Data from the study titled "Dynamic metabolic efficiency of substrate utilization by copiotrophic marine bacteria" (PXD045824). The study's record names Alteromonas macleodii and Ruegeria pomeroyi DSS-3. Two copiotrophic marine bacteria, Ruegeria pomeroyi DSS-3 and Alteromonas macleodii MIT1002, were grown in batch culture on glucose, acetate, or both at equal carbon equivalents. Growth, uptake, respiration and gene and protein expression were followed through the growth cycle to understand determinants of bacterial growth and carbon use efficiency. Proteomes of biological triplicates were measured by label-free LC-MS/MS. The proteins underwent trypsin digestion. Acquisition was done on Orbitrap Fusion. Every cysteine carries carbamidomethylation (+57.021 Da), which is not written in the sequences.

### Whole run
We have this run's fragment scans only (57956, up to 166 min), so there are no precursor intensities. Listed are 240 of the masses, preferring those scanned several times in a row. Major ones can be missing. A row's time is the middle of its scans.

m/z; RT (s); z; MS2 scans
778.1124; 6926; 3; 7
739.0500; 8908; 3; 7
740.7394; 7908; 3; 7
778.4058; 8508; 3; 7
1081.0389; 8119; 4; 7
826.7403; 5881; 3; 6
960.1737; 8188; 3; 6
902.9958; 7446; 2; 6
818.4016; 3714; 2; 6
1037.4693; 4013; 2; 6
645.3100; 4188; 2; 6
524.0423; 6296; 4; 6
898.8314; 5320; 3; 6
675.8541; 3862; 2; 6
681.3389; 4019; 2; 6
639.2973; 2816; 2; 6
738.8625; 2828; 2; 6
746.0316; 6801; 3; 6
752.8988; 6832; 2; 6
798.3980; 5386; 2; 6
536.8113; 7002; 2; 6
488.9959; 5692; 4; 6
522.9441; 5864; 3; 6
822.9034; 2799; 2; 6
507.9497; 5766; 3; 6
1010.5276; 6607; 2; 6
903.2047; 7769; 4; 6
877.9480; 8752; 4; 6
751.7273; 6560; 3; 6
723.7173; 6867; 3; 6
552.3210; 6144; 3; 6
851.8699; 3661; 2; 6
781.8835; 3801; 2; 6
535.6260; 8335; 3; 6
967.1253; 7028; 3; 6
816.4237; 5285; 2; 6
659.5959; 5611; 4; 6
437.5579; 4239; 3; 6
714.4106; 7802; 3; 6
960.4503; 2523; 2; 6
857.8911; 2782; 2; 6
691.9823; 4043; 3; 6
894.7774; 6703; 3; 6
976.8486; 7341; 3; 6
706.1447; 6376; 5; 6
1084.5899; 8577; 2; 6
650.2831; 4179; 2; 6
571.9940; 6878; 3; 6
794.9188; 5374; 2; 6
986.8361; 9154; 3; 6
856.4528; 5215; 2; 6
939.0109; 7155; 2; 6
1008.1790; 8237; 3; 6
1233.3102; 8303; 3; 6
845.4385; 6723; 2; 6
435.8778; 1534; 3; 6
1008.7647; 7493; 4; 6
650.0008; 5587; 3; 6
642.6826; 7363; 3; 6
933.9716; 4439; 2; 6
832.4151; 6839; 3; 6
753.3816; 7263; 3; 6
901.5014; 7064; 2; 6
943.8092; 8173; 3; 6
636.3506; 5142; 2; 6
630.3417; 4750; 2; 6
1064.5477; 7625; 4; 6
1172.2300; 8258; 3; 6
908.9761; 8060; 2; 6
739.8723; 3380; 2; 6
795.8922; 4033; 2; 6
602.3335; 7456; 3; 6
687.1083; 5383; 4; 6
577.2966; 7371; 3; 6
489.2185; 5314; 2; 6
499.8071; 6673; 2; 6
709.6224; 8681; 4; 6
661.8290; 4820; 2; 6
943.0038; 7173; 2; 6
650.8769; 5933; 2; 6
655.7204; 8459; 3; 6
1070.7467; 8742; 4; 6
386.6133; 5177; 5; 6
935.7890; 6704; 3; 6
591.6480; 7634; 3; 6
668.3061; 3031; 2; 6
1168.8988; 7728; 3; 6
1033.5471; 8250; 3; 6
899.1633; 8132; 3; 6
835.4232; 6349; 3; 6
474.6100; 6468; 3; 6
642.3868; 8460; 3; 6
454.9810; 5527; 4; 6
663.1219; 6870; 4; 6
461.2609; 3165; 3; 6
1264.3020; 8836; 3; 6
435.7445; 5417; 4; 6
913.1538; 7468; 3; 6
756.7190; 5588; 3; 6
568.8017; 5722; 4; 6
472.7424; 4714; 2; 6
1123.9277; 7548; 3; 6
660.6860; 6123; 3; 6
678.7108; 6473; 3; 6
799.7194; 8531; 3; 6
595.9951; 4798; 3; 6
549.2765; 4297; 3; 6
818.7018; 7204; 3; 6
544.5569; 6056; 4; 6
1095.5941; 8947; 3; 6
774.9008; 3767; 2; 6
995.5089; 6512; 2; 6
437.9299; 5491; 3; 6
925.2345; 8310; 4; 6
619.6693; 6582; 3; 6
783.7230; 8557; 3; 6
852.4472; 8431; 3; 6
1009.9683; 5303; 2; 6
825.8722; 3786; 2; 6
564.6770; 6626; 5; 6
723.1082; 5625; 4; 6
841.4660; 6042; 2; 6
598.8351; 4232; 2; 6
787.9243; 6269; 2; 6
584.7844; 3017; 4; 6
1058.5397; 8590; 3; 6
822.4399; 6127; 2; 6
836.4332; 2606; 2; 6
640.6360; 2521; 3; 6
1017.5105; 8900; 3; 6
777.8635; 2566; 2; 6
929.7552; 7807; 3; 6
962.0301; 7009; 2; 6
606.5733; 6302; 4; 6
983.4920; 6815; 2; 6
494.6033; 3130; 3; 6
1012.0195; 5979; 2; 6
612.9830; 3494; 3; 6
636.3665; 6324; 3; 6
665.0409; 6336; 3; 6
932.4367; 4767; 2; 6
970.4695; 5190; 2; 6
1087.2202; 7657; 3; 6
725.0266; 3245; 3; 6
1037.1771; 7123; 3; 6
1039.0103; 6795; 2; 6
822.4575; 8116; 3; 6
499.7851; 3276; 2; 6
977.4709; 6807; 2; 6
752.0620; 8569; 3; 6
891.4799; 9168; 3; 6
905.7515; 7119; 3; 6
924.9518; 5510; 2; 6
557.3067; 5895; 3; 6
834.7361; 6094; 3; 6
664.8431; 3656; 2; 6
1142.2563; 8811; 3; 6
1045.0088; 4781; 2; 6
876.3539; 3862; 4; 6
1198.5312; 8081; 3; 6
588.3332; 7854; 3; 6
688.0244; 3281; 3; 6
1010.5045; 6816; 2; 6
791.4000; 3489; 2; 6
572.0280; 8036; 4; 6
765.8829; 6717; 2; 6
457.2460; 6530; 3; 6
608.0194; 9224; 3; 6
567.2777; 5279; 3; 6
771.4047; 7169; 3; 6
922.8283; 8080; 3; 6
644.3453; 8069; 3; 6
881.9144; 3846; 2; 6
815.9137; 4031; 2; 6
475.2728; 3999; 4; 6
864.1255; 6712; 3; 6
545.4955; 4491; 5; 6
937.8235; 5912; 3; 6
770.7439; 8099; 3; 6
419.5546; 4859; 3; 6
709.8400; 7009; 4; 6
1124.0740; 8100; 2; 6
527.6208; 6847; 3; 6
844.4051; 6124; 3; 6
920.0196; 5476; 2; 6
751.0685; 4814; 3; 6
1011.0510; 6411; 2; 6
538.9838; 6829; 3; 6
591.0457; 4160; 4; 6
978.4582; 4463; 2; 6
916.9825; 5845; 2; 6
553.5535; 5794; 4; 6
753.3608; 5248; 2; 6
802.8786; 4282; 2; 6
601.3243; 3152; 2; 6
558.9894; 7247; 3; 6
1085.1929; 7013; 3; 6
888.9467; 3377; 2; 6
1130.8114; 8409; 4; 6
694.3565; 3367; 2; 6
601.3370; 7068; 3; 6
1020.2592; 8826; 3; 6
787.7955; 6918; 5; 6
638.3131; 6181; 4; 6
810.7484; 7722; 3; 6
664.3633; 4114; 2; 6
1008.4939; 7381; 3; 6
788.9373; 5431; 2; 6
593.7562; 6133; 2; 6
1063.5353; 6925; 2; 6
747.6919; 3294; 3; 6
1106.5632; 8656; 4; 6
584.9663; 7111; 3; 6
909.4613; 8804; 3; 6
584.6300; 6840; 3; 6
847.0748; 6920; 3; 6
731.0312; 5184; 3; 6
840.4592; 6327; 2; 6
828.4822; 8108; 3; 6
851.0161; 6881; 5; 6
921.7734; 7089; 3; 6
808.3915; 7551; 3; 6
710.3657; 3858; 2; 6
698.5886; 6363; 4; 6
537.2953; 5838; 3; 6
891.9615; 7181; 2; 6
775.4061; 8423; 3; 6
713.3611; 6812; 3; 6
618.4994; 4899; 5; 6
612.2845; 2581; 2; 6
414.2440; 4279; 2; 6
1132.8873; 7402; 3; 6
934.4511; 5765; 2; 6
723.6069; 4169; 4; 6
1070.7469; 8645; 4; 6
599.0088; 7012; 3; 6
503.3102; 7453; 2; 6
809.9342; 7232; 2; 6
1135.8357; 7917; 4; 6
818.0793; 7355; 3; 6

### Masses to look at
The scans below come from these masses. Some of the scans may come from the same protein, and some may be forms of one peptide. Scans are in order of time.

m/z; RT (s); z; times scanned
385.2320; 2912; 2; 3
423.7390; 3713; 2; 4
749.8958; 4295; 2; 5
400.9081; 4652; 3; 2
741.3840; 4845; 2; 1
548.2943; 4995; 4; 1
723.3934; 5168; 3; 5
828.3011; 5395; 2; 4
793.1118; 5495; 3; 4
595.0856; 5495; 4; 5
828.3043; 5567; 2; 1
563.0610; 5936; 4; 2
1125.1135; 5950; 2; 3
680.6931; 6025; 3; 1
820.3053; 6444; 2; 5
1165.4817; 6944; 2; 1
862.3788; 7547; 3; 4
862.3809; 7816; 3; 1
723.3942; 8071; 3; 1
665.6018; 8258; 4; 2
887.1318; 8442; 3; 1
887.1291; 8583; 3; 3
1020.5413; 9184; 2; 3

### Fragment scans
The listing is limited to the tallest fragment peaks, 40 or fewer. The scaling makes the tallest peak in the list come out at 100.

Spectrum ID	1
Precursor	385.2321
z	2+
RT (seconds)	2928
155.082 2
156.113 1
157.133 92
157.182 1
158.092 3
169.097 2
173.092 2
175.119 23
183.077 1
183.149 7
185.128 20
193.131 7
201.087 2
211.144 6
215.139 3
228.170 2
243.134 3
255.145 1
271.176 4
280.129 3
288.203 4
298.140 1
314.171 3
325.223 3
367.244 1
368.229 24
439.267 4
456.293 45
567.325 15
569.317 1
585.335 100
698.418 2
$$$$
Top hit: AIEAPLR
Assignment confidence: secure, 99%
Marked peaks: 157.133 is a2, 158.092 is y1-NH3, 169.097 is internal AP, 173.092 is internal EA-CO, 175.119 is y1, 183.077 is internal EA-H2O, 183.149 is internal PL-CO, 185.128 is b2, 201.087 is internal EA, 211.144 is internal PL, 215.139 is internal IE-CO, 243.134 is internal IE, 271.176 is y2-NH3, 280.129 is internal EAP-H2O, 288.203 is y2, 298.140 is internal EAP, 314.171 is b3, 367.244 is y3-H2O, 368.229 is y3-NH3, 439.267 is y4-NH3, 456.293 is y4, 567.325 is y5-H2O, 585.335 is y5, 698.418 is y6

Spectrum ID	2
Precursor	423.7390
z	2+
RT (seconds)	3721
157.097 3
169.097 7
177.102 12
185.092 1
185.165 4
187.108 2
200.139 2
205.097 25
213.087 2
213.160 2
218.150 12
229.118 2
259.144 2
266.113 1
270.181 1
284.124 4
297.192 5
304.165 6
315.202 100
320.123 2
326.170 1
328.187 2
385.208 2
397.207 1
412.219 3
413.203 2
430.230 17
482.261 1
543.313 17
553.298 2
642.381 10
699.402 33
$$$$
Top hit: FGVIDPAK
Assignment confidence: secure, 99%
Marked peaks: 157.097 is internal GV, 169.097 is internal PA, 177.102 is a2, 185.092 is internal DP-CO, 185.165 is internal VI-CO, 200.139 is y2-H2O, 205.097 is b2, 213.087 is internal DP, 213.160 is internal VI, 218.150 is y2, 229.118 is internal ID, 270.181 is internal GVI, 284.124 is internal DPA, 297.192 is y3-H2O, 304.165 is b3, 315.202 is y3, 326.170 is internal IDP, 328.187 is internal VID, 385.208 is internal GVID, 397.207 is internal IDPA, 412.219 is y4-H2O, 413.203 is y4-NH3, 430.230 is y4, 543.313 is y5, 642.381 is y6, 699.402 is y7

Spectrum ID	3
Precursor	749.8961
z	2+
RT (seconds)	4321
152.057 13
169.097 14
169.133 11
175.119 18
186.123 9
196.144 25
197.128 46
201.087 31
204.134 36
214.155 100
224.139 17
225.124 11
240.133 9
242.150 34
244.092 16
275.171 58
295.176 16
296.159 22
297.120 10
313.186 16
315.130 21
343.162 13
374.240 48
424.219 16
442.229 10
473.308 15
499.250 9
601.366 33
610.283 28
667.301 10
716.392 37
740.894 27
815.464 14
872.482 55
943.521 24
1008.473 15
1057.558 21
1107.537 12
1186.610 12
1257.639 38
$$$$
Top hit: QIAENAGVDGAVVAGK
Assignment confidence: secure, 99%
Marked peaks: 186.123 is y2-H2O, 201.087 is internal AE, 204.134 is y2, 214.155 is a2, 224.139 is b2-H2O, 225.124 is b2-NH3, 242.150 is b2, 244.092 is internal EN, 275.171 is y3, 295.176 is b3-H2O, 296.159 is b3-NH3, 297.120 is internal AEN-H2O, 313.186 is b3, 315.130 is internal AEN, 343.162 is internal AGVD, 374.240 is y4, 424.219 is b4-H2O, 442.229 is b4, 473.308 is y5, 601.366 is y7, 610.283 is b6-NH3, 667.301 is b7-NH3, 716.392 is y8, 740.894 is prec-H2O++, 815.464 is y9, 872.482 is y10, 943.521 is y11, 1008.473 is b11-H2O, 1057.558 is y12, 1107.537 is b12-H2O, 1186.610 is y13, 1257.639 is y14

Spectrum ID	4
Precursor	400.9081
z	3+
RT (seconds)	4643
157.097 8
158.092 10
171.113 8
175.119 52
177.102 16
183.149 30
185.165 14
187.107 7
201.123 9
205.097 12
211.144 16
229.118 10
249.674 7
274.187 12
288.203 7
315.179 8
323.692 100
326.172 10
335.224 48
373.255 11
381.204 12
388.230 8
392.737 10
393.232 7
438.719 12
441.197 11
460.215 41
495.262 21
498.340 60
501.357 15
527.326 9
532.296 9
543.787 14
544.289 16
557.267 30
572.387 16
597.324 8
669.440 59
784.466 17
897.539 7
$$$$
Against scan 2, the neutral mass is about 354.24 Da heavier. The peaks in common include that scan's b2. Moved by the same mass: that scan's y2 to 572.387 (y5 here), y3 to 669.440 (y6 here), y4 to 784.466 (y7 here).
Top hit: FGVIDPAKVVR
Assignment confidence: secure, 99%
Marked peaks: 158.092 is y1-NH3, 175.119 is y1, 177.102 is a2, 205.097 is b2, 274.187 is y2, 326.172 is internal IDP, 335.224 is y6++, 373.255 is y3, 392.737 is y7++, 527.326 is y10++, 572.387 is y5, 669.440 is y6, 784.466 is y7

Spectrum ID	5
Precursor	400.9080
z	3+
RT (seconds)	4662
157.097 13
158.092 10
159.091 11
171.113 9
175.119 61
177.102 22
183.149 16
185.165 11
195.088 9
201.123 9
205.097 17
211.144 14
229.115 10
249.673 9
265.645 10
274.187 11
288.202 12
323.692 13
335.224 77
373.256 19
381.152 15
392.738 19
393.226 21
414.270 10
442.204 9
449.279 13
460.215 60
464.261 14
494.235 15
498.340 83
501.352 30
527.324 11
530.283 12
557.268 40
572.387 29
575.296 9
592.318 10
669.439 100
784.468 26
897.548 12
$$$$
The same precursor as scan 4 and at about the same time. Recurring here: scan 4's y2, y3, y5, y6, y6++, y7, y7++ and y10++.
Top hit: FGVIDPAKVVR
Assignment confidence: secure, 99%
Marked peaks: 157.097 is internal GV, 158.092 is y1-NH3, 175.119 is y1, 177.102 is a2, 205.097 is b2, 274.187 is y2, 335.224 is y6++, 373.256 is y3, 392.738 is y7++, 449.279 is y8++, 501.352 is y4, 527.324 is y10++, 572.387 is y5, 669.439 is y6, 784.468 is y7, 897.548 is y8

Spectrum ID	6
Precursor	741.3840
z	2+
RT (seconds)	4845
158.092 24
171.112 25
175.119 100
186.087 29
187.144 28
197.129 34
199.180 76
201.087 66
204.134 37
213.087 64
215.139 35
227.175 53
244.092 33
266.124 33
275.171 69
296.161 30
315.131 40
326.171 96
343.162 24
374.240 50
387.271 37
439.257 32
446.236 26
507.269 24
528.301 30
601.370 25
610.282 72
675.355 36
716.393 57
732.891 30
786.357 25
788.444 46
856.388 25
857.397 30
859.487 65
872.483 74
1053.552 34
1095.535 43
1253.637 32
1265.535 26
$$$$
Compared with scan 3, the neutral mass is about 17.02 Da lighter. Recurring here: scan 3's y2, y3, y4, y7, y8 and y10. Shifted by that mass: scan 3's b3 to 296.161.
Top hit: (pyro)-QIAENAGVDGAVVAGK
Assignment confidence: probable, 90%
Marked peaks: 197.129 is a2, 204.134 is y2, 244.092 is internal DGA, 275.171 is y3, 296.161 is b3, 315.131 is internal AEN, 343.162 is internal AGVD, 374.240 is y4, 601.370 is y7, 610.282 is b6, 716.393 is y8, 872.483 is y10

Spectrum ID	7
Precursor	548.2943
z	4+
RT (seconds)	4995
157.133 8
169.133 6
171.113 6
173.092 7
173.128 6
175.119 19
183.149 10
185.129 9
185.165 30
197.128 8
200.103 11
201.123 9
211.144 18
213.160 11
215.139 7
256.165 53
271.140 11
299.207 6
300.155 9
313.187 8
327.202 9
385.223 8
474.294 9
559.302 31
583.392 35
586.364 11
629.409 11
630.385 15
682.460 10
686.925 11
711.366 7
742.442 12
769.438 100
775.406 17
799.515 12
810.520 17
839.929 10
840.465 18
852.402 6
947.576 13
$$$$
Top hit: VLADLEGANADQTAGINIVRK, carrying a sodium ion in place of a proton (+21.982 Da) at an undetermined site
Assignment confidence: uncertain, 40%
Marked peaks: 185.165 is a2, 213.160 is b2, 629.409 is y5, 775.406 is y15++, 799.515 is y7, 839.929 is y16++

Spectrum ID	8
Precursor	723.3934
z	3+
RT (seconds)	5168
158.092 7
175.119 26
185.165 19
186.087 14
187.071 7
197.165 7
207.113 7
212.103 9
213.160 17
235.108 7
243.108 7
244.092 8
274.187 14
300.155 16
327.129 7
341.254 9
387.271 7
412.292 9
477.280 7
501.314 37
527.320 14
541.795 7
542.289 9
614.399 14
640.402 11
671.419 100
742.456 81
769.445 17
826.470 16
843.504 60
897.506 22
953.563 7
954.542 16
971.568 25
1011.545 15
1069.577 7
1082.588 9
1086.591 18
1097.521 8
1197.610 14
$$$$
Top hit: VLADLEGANADQTAGINIVRK
Assignment confidence: uncertain, 60%
Marked peaks: 185.165 is a2, 213.160 is b2, 1011.545 is b20++

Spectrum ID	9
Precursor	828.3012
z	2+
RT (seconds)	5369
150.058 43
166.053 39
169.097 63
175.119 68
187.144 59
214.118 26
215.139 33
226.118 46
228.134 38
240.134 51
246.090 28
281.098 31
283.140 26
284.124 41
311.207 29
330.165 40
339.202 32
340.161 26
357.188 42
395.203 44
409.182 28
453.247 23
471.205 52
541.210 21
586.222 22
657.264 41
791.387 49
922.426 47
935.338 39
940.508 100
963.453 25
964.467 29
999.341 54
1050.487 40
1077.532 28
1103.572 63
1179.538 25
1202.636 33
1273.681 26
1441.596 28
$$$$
Top hit: DAPAGGGMPDMGGM(ox)GGMM
Assignment confidence: outside chance, 30%
Lower-ranked matches: DAPAGGGMPDM(ox)GGMGGMM (outside chance, 25%)
These differ only in where the modification sits.
Marked peaks for the first candidate: 150.058 is y1, 281.098 is y2, 284.124 is b3, 657.264 is b8, 935.338 is y10-CH4SO, 999.341 is y10

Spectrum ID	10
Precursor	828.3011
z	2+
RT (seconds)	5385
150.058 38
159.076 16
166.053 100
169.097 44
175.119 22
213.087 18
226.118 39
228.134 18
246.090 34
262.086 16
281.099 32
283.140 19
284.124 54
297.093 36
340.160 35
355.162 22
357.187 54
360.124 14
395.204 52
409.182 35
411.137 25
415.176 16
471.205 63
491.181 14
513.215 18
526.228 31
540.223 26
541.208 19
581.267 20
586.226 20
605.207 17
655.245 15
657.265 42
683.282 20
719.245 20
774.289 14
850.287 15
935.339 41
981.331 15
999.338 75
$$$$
Top hit: DAPAGGGMPDMGGMGGMM(ox)
Assignment confidence: uncertain, 55%
Lower-ranked matches: DAPAGGGMPDMGGMGGM(ox)M (outside chance, 30%)
These differ only in where the modification sits.
Marked peaks for the first candidate: 159.076 is a2, 166.053 is y1, 226.118 is internal PAG, 246.090 is internal GGM, 283.140 is internal PAGG, 284.124 is b3, 297.093 is y2, 340.160 is internal PAGGG, 355.162 is b4, 411.137 is y4, 471.205 is internal PAGGGM, 526.228 is b7, 657.265 is b8, 935.339 is y10-CH4SO, 981.331 is y10-H2O, 999.338 is y10

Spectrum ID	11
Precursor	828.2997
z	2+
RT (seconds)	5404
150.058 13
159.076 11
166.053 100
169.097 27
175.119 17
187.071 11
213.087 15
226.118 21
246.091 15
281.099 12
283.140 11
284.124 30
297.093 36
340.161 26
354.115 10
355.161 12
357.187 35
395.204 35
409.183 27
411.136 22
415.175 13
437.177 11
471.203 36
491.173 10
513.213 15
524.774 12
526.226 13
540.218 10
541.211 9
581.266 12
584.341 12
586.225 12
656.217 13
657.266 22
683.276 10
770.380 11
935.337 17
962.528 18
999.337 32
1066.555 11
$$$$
Top hit: DAPAGGGMPDMGGMGGMM(ox)
Assignment confidence: probable, 85%
Lower-ranked matches: DAPAGGGMPDMGGMGGM(ox)M (outside chance, 15%)
These differ only in where the modification sits.
Marked peaks for the first candidate: 159.076 is a2, 166.053 is y1, 187.071 is b2, 226.118 is internal PAG, 246.091 is internal GGM, 283.140 is internal PAGG, 284.124 is b3, 297.093 is y2, 340.161 is internal PAGGG, 354.115 is y3, 355.161 is b4, 411.136 is y4, 471.203 is internal PAGGGM, 526.226 is b7, 656.217 is y7, 657.266 is b8, 935.337 is y10-CH4SO, 999.337 is y10

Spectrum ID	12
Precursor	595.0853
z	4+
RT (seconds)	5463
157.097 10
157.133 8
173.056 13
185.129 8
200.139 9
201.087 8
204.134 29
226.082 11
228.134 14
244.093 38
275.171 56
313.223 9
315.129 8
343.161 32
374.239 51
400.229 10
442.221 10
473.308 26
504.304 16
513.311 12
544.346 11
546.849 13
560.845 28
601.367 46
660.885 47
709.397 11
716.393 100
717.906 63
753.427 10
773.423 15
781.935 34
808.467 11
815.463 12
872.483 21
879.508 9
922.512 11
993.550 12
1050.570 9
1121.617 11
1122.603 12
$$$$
Compared with scan 3, the neutral mass is about 878.53 Da heavier. Recurring here: that scan's y2, y3, y4, y5, y7, y8, y9 and y10.
Top hit: KAIEAPLRQIAENAGVDGAVVAGK
Assignment confidence: secure, 99%
Marked peaks: 157.097 is internal GV, 157.133 is internal AI-CO, 173.056 is internal DG, 185.129 is internal AI, 200.139 is b2, 201.087 is internal EA, 204.134 is y2, 226.082 is internal EN-H2O, 228.134 is internal AGV, 244.093 is internal EN, 275.171 is y3, 313.223 is b3, 315.129 is internal AEN, 343.161 is internal AGVD, 374.239 is y4, 473.308 is y5, 504.304 is b9++, 544.346 is y6, 560.845 is b10++, 601.367 is y7, 660.885 is b12++, 709.397 is b13-NH3++, 716.393 is y8, 717.906 is b13++, 753.427 is b14++, 773.423 is b15-NH3++, 781.935 is b15++, 815.463 is y9, 872.483 is y10, 993.550 is b20-H2O++

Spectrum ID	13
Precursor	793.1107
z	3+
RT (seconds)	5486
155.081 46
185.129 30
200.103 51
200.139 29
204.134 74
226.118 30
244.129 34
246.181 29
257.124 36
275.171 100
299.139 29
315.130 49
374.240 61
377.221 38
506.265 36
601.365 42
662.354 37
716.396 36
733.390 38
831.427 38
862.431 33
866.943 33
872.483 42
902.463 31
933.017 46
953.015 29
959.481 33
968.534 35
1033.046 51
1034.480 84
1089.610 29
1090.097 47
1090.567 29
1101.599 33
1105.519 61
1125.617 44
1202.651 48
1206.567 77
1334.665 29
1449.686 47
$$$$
Same neutral mass as scan 12, in a different charge state and at about the same time. Shared peaks include scan 12's b2, y2, y3, y4, y7, y8 and y10.
Top hit: KAIEAPLRQIAENAGVDGAVVAGK
Assignment confidence: probable, 90%
Marked peaks: 200.139 is b2, 204.134 is y2, 275.171 is y3, 374.240 is y4, 601.365 is y7, 716.396 is y8, 872.483 is y10, 933.017 is y19++, 953.015 is b19++, 968.534 is y20++, 1033.046 is y21++
Likely co-fragmented peptide: GAADFNAALVDKTAGDEAGVEMVK [z=3] - 200.103 is b3, 246.181 is y2, 315.130 is b4, 377.221 is y3, 506.265 is y4, 662.354 is y6, 733.390 is y7, 862.431 is y8, 1034.480 is y10, 1105.519 is y11, 1206.567 is y12, 1334.665 is y13, 1449.686 is y14

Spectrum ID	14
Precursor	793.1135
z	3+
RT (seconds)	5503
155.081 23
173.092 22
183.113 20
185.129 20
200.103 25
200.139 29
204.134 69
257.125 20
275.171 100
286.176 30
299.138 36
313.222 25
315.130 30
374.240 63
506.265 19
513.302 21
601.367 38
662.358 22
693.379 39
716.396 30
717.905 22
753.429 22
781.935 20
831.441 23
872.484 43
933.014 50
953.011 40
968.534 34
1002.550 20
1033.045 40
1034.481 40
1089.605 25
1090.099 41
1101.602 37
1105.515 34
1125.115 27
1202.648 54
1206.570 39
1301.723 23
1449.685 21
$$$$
The same neutral mass as scan 12, in a different charge state. Shared peaks include that scan's b14++, b15++, y2, y3, y4, y7, y8 and y10.
Top hit: KAIEAPLRQIAENAGVDGAVVAGK
Assignment confidence: secure, 99%
Marked peaks: 183.113 is b2-NH3, 185.129 is internal AI, 200.139 is b2, 204.134 is y2, 275.171 is y3, 313.222 is b3, 374.240 is y4, 513.302 is b5, 601.367 is y7, 716.396 is y8, 717.905 is b13++, 753.429 is b14++, 781.935 is b15++, 872.484 is y10, 933.014 is y19++, 953.011 is b19++, 968.534 is y20++, 1002.550 is b20++, 1033.045 is y21++, 1089.605 is y22++, 1090.099 is y22++ 13C, 1125.115 is y23++
Likely co-fragmented peptide: GAADFNAALVDKTAGDEAGVEMVK [z=3] - 200.103 is b3, 315.130 is b4, 506.265 is y4, 662.358 is y6, 1034.481 is y10, 1105.515 is y11, 1206.570 is y12, 1449.685 is y14

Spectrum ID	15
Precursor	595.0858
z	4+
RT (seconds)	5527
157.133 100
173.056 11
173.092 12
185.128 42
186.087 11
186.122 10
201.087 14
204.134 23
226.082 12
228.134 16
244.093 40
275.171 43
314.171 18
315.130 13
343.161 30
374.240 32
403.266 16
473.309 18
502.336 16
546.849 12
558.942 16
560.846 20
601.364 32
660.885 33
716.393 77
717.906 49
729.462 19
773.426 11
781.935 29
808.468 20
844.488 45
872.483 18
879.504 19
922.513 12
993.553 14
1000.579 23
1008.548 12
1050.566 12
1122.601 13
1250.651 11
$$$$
Same precursor as scan 12. Recurring here: scan 12's b15++, y2, y3, y4, y5, y7, y8 and y10.
Top hit: KAIEAPLRQIAENAGVDGAVVAGK
Assignment confidence: probable, 90%
Marked peaks: 157.133 is internal AI-CO, 173.056 is internal DG, 173.092 is internal EA-CO, 185.128 is internal AI, 186.087 is internal NA, 186.122 is y2-H2O, 201.087 is internal EA, 204.134 is y2, 226.082 is internal EN-H2O, 228.134 is internal AGV, 244.093 is internal EN, 275.171 is y3, 314.171 is internal AIE, 315.130 is internal AEN, 343.161 is internal AGVD, 374.240 is y4, 473.309 is y5, 560.846 is b10++, 601.364 is y7, 660.885 is b12++, 716.393 is y8, 717.906 is b13++, 773.426 is b15-NH3++, 781.935 is b15++, 872.483 is y10

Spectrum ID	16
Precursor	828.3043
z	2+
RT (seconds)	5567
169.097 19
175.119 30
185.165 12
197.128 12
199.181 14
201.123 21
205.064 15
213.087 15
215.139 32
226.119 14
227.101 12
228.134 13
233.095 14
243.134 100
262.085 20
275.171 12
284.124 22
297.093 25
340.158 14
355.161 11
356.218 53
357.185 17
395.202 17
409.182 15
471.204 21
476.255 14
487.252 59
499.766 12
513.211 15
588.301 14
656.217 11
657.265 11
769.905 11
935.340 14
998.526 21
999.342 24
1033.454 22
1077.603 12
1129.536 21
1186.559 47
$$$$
Same precursor as scan 11, but 3 min later. A modification may sit on another residue here, which would move the fragments between the two sites. Recurring here: that scan's b3, b4, b8, y2, y7 and y10.
Top hit: DAPAGGGMPDMGGMGGM(ox)M
Assignment confidence: favoured, 70%
Lower-ranked matches: DAPAGGGMPDMGGMGGMM(ox) (outside chance, 10%); DAPAGGGMPDMGGM(ox)GGMM (outside chance, 5%)
These differ only in where the modification sits.
Marked peaks for the first candidate: 233.095 is y2-CH4SO, 284.124 is b3, 297.093 is y2, 355.161 is b4, 656.217 is y7, 657.265 is b8, 935.340 is y10-CH4SO, 999.342 is y10

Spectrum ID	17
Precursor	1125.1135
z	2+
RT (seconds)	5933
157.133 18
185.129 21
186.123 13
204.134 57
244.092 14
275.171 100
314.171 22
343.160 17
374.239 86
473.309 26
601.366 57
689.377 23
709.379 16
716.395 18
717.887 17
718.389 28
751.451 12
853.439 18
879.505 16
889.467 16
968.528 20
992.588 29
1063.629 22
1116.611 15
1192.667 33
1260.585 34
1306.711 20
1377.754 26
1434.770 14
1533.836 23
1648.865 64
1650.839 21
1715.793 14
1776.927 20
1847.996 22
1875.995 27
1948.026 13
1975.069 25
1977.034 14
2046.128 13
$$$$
Against scan 13, this peptide measures about 128.10 Da lighter. Recurring here: scan 13's y2, y3, y4, y7, y8 and y20++.
Top hit: AIEAPLRQIAENAGVDGAVVAGK
Assignment confidence: secure, 99%
Marked peaks: 157.133 is a2, 185.129 is b2, 186.123 is y2-H2O, 204.134 is y2, 244.092 is internal EN, 275.171 is y3, 314.171 is b3, 343.160 is internal AGVD, 374.239 is y4, 473.309 is y5, 601.366 is y7, 689.377 is b13++, 709.379 is b14-NH3++, 716.395 is y8, 717.887 is b14++, 718.389 is b14++ 13C, 751.451 is b7, 853.439 is b17++, 879.505 is b8, 968.528 is y20++, 992.588 is b9, 1063.629 is b10, 1116.611 is prec-NH3++, 1192.667 is b11, 1306.711 is b12, 1377.754 is b13, 1434.770 is b14, 1533.836 is b15, 1648.865 is b16, 1776.927 is b18, 1847.996 is y19-NH3, 1875.995 is b19, 1975.069 is b20

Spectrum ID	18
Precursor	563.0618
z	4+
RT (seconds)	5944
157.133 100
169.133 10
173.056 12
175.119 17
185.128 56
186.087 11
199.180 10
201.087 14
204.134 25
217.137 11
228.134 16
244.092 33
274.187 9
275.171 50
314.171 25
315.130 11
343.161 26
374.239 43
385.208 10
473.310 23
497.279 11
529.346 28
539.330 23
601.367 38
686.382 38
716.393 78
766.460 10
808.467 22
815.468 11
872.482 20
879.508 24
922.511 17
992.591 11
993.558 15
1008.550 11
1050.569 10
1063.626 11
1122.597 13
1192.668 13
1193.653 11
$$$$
The same neutral mass as scan 17, in a different charge state and at about the same time. Recurring here: that scan's b10, b11, y2, y3, y4, y5, y7 and y8.
Top hit: AIEAPLRQIAENAGVDGAVVAGK
Assignment confidence: secure, 99%
Marked peaks: 157.133 is a2, 173.056 is internal DG, 185.128 is b2, 186.087 is internal NA, 201.087 is internal EA, 204.134 is y2, 228.134 is internal AGV, 244.092 is internal EN, 275.171 is y3, 314.171 is b3, 315.130 is internal AEN, 343.161 is internal AGVD, 374.239 is y4, 385.208 is b4, 473.310 is y5, 601.367 is y7, 716.393 is y8, 815.468 is y9, 872.482 is y10, 879.508 is b8, 992.591 is b9, 1063.626 is b10, 1192.668 is b11

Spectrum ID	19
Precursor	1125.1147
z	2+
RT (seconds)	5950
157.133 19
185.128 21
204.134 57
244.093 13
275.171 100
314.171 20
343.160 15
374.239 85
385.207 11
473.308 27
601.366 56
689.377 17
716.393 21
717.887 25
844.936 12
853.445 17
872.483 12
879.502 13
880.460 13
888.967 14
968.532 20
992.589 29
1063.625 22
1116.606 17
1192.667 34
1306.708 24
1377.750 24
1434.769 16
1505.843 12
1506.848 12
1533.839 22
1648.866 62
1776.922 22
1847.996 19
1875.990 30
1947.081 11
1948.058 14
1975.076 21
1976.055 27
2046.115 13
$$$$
Same precursor as scan 17 and at about the same time. Shared peaks include scan 17's b20, y2, y3, y4, y5, y7, y8 and y20++.
Top hit: AIEAPLRQIAENAGVDGAVVAGK
Assignment confidence: secure, 99%
Marked peaks: 157.133 is a2, 185.128 is b2, 204.134 is y2, 244.093 is internal EN, 275.171 is y3, 314.171 is b3, 343.160 is internal AGVD, 374.239 is y4, 385.207 is b4, 473.308 is y5, 601.366 is y7, 689.377 is b13++, 716.393 is y8, 717.887 is b14++, 844.936 is b17-NH3++, 853.445 is b17++, 872.483 is y10, 879.502 is b8, 888.967 is b18++, 968.532 is y20++, 992.589 is b9, 1063.625 is b10, 1116.606 is prec-NH3++, 1192.667 is b11, 1306.708 is b12, 1377.750 is b13, 1434.769 is b14, 1505.843 is a15, 1506.848 is a15 13C, 1533.839 is b15, 1648.866 is b16, 1776.922 is b18, 1847.996 is y19-NH3, 1875.990 is b19, 1975.076 is b20

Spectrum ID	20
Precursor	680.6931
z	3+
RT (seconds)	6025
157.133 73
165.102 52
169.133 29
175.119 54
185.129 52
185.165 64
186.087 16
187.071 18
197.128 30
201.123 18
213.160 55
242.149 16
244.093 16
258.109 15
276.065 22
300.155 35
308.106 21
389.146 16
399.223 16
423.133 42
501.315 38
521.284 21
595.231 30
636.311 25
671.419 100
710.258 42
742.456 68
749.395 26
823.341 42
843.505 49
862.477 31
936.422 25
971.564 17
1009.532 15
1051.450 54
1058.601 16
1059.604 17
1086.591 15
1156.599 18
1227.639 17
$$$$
Top hit: VLADLEGANADQTAGINIVR
Assignment confidence: probable, 90%
Marked peaks: 175.119 is y1, 185.165 is a2, 213.160 is b2, 242.149 is internal AGI, 258.109 is internal EGA, 300.155 is internal LAD, 399.223 is b4, 501.315 is y4, 671.419 is y6, 742.456 is y7, 843.505 is y8, 971.564 is y9, 1086.591 is y10

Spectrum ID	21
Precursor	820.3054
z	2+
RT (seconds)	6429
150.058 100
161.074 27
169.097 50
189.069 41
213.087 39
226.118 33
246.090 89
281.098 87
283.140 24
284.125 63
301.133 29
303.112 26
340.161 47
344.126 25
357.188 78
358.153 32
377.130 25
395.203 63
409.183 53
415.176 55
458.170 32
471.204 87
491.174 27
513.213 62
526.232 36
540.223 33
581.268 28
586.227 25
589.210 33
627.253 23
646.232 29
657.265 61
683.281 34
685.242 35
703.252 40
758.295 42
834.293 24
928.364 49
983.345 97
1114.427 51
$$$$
Compared with scan 11, the neutral mass is about 15.99 Da lighter. Recurring here: that scan's b3 and b8. Moved by the same mass: that scan's y2 to 281.098, y10 to 983.345.
Top hit: DAPAGGGMPDMGGMGGMM
Assignment confidence: probable, 90%
Marked peaks: 150.058 is y1, 226.118 is internal PAG, 246.090 is internal GGM, 281.098 is y2, 283.140 is internal PAGG, 284.125 is b3, 303.112 is internal GGGM, 340.161 is internal PAGGG, 344.126 is internal MPD, 377.130 is y4-H2O, 458.170 is internal PDMGG, 471.204 is internal PAGGGM, 589.210 is internal PDMGGM, 657.265 is b8, 983.345 is y10, 1114.427 is b13

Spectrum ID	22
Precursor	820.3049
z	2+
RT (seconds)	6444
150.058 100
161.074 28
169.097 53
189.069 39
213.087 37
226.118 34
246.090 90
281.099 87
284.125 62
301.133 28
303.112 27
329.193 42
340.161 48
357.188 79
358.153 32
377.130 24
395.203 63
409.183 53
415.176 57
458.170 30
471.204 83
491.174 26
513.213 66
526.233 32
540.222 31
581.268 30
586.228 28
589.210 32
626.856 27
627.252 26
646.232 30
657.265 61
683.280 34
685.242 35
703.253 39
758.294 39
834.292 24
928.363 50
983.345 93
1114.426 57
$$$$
The same precursor as scan 21 and at about the same time. Shared peaks include that scan's b3, b8, b13, y1, y2 and y10.
Top hit: DAPAGGGMPDMGGMGGMM
Assignment confidence: probable, 90%
Marked peaks: 150.058 is y1, 226.118 is internal PAG, 246.090 is internal GGM, 281.099 is y2, 284.125 is b3, 303.112 is internal GGGM, 340.161 is internal PAGGG, 377.130 is y4-H2O, 458.170 is internal PDMGG, 471.204 is internal PAGGGM, 589.210 is internal PDMGGM, 657.265 is b8, 983.345 is y10, 1114.426 is b13

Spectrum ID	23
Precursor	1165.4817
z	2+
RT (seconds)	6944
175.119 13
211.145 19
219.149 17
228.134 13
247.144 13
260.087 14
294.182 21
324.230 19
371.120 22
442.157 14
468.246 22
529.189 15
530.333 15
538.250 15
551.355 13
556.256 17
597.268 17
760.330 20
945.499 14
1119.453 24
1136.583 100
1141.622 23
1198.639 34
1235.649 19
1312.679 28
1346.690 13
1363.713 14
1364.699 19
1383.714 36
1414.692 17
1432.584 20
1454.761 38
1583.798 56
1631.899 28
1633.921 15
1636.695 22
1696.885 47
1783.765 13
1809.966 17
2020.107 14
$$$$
Top hit: ESGDASFGFNAQTEEYGDMFK
Assignment confidence: probable, 90%
Marked peaks: 260.087 is internal SGD, 294.182 is y2, 371.120 is b4-H2O, 442.157 is b5-H2O, 529.189 is b6-H2O, 597.268 is y5, 760.330 is y6, 1119.453 is y9, 1432.584 is y12, 1636.695 is y14, 1783.765 is y15

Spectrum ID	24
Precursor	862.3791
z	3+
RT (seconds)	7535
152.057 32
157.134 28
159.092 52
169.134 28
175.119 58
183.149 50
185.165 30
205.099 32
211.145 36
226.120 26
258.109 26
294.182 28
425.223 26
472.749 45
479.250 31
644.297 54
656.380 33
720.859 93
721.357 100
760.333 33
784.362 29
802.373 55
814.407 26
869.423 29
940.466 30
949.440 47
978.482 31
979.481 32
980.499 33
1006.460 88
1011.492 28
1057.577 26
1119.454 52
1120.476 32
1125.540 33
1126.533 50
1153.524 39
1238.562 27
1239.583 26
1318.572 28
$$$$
Compared with scan 23, the neutral mass is about 255.17 Da heavier. The peaks in common include scan 23's y2, y6 and y9.
Top hit: VRESGDASFGFNAQTEEYGDMFK
Assignment confidence: secure, 99%
Marked peaks: 294.182 is y2, 425.223 is y3, 644.297 is b6, 760.333 is y6, 784.362 is b15++, 802.373 is b8, 949.440 is b9, 1006.460 is b10, 1119.454 is y9, 1125.540 is a11, 1153.524 is b11, 1318.572 is y11

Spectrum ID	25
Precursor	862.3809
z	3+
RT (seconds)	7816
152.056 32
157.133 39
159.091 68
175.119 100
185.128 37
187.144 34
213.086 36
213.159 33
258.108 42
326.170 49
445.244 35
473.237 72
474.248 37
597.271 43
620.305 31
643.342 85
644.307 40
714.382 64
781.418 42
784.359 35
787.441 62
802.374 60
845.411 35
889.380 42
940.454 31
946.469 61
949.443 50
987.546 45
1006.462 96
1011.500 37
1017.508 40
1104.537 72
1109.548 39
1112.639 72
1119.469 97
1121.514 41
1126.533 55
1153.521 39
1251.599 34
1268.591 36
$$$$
The same precursor as scan 24, but 5 min later. The peaks in common include that scan's b6, b8, b9, b10, b11, b15++ and y9.
Top hit: VRESGDASFGFNAQTEEYGDMFK
Assignment confidence: probable, 90%
Marked peaks: 597.271 is y5, 644.307 is b6, 784.359 is b15++, 802.374 is b8, 889.380 is y7, 949.443 is b9, 1006.462 is b10, 1119.469 is y9, 1153.521 is b11

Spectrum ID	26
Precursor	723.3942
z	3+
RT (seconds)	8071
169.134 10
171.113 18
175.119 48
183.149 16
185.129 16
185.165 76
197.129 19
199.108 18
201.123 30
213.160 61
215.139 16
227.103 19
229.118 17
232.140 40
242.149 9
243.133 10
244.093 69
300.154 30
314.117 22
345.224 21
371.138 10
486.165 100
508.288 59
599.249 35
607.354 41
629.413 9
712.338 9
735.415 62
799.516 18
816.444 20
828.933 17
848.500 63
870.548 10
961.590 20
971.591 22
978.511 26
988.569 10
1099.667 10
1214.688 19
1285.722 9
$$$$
Relative to scan 20, this peptide measures about 128.10 Da heavier. Shared peaks include scan 20's b2. Shifted by that mass: scan 20's y4 to 629.413 (y5 here), y6 to 799.516 (y7 here), y7 to 870.548 (y8 here), y8 to 971.591 (y9 here), y9 to 1099.667 (y10 here).
Top hit: VLADLEGANADQTAGINIVRK
Assignment confidence: probable, 90%
Marked peaks: 185.165 is a2, 213.160 is b2, 242.149 is internal AGI, 300.154 is internal LAD, 629.413 is y5, 799.516 is y7, 828.933 is y16++, 870.548 is y8, 971.591 is y9, 978.511 is y19++, 1099.667 is y10, 1214.688 is y11, 1285.722 is y12

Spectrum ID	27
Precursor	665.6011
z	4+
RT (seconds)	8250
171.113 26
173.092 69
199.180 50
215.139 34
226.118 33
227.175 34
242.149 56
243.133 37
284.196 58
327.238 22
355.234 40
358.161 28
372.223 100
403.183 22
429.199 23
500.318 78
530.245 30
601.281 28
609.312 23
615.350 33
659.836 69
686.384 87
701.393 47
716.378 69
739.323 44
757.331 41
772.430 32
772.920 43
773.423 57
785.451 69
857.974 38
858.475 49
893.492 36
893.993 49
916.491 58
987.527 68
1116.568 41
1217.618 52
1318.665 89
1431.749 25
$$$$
Top hit: TALEDASSVAGLLITTEAMVADKPQK
Assignment confidence: secure, 99%
Marked peaks: 171.113 is internal VA, 173.092 is b2, 199.180 is internal LL-CO, 215.139 is internal IT, 226.118 is internal PQ, 227.175 is internal LL, 242.149 is y4-NH3++, 243.133 is internal LE, 284.196 is internal GLL, 355.234 is internal AGLL, 358.161 is internal LED, 372.223 is y3, 403.183 is internal TTEA, 429.199 is internal ALED, 500.318 is y4, 530.245 is b5, 601.281 is b6, 609.312 is y11++, 615.350 is y5, 659.836 is y12++, 686.384 is y6, 716.378 is y13++, 757.331 is b8-H2O, 772.920 is y14++, 773.423 is y14++ 13C, 785.451 is y7, 857.974 is y16++, 858.475 is y16++ 13C, 893.492 is y17++, 893.993 is y17++ 13C, 916.491 is y8, 987.527 is y9, 1116.568 is y10, 1217.618 is y11, 1318.665 is y12, 1431.749 is y13

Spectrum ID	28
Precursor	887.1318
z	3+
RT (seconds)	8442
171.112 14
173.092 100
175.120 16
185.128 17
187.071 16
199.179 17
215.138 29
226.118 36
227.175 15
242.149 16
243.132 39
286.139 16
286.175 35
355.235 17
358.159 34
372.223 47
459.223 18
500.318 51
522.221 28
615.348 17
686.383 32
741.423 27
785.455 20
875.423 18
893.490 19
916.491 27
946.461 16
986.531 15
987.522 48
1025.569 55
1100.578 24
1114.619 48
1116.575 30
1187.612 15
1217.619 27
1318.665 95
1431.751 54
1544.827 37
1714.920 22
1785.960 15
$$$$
The same neutral mass as scan 27, at another charge, but 3 min later. Recurring here: scan 27's y7, y8, y9, y10, y11, y12, y13 and y17++.
Top hit: TALEDASSVAGLLITTEAMVADKPQK
Assignment confidence: secure, 99%
Marked peaks: 171.112 is internal VA, 173.092 is b2, 185.128 is internal AL, 187.071 is internal DA, 199.179 is internal LL-CO, 215.138 is internal IT, 226.118 is internal PQ, 227.175 is internal LL, 242.149 is y4-NH3++, 243.132 is internal LE, 286.139 is internal VAD, 286.175 is b3, 355.235 is internal AGLL, 358.159 is internal LED, 372.223 is y3, 500.318 is y4, 615.348 is y5, 686.383 is y6, 785.455 is y7, 893.490 is y17++, 916.491 is y8, 986.531 is y19++, 987.522 is y9, 1116.575 is y10, 1187.612 is y23++, 1217.619 is y11, 1318.665 is y12, 1431.751 is y13, 1544.827 is y14, 1785.960 is y17

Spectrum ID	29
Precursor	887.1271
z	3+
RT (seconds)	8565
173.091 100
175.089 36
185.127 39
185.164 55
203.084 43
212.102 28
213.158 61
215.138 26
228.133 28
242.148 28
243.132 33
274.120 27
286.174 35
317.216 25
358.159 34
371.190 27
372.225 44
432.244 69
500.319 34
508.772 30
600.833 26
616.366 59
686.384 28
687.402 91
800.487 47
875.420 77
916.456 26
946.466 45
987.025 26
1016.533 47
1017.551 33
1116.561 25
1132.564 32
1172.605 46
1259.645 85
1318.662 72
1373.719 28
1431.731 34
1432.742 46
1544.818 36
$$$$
Same precursor as scan 28, but 2 min later. The peaks in common include scan 28's b3, y3, y4, y6, y10, y12, y13 and y14.
Top hit: TALEDASSVAGLLITTEAMVADKPQK
Assignment confidence: probable, 90%
Marked peaks: 173.091 is b2, 228.133 is internal VAG, 242.148 is y4-NH3++, 286.174 is b3, 358.159 is internal LED, 372.225 is y3, 500.319 is y4, 686.384 is y6, 1116.561 is y10, 1318.662 is y12, 1431.731 is y13, 1432.742 is y13 13C, 1544.818 is y14

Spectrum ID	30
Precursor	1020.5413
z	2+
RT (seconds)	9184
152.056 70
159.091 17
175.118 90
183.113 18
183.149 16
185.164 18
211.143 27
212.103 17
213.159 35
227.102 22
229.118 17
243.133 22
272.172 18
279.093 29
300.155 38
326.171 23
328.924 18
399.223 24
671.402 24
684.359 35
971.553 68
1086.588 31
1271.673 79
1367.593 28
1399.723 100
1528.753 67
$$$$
The same neutral mass as scan 20, in a different charge state, but 53 min later. The peaks in common include that scan's b2, b4, y1, y9 and y10.
Top hit: VLADLEGANADQTAGINIVR
Assignment confidence: probable, 90%
Marked peaks: 175.118 is y1, 185.164 is a2, 213.159 is b2, 229.118 is internal DL, 243.133 is internal LE, 300.155 is internal LAD, 399.223 is b4, 971.553 is y9, 1086.588 is y10, 1271.673 is y12, 1399.723 is y14

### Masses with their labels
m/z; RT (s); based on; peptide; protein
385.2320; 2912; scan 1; AIEAPLR; groEL
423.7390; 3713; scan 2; FGVIDPAK; groEL
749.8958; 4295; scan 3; QIAENAGVDGAVVAGK; groEL
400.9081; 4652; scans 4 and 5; FGVIDPAKVVR; groEL
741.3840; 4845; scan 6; (pyro)-QIAENAGVDGAVVAGK; groEL
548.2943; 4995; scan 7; VLADLEGANADQTAGINIVRK + a sodium ion in place of a proton (+21.982 Da) (site open) (only a guess); groEL, if the peptide is right
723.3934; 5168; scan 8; VLADLEGANADQTAGINIVRK (uncertain); groEL, if the peptide is right
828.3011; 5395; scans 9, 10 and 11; DAPAGGGMPDMGGMGGMM(ox) (site uncertain); groEL
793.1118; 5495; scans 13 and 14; KAIEAPLRQIAENAGVDGAVVAGK; groEL
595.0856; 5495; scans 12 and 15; KAIEAPLRQIAENAGVDGAVVAGK; groEL
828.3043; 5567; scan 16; DAPAGGGMPDMGGMGGM(ox)M (site uncertain); groEL
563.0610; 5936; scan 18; AIEAPLRQIAENAGVDGAVVAGK; groEL
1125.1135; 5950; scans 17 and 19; AIEAPLRQIAENAGVDGAVVAGK; groEL
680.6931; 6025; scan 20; VLADLEGANADQTAGINIVR; groEL
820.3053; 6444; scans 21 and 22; DAPAGGGMPDMGGMGGMM; groEL
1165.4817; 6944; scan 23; ESGDASFGFNAQTEEYGDMFK; groEL
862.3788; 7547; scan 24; VRESGDASFGFNAQTEEYGDMFK; groEL
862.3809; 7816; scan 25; VRESGDASFGFNAQTEEYGDMFK; groEL
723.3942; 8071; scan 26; VLADLEGANADQTAGINIVRK; groEL
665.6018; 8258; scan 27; TALEDASSVAGLLITTEAMVADKPQK; groEL
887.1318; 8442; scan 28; TALEDASSVAGLLITTEAMVADKPQK; groEL
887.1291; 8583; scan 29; TALEDASSVAGLLITTEAMVADKPQK; groEL
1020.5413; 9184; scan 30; VLADLEGANADQTAGINIVR; groEL

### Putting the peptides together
- Scans 1, 2, 3, 4, 5, 6, 10, 11, 12, 13, 14, 15, 16, 17, 18, 19, 20, 21, 22, 23, 24, 25, 26, 27, 28, 29 and 30: 12 peptides of Chaperonin GroEL (groEL, Q5LV15). These scans cover residues 425-546 of its 546 residues. Scans 7, 8 and 9 may belong here too.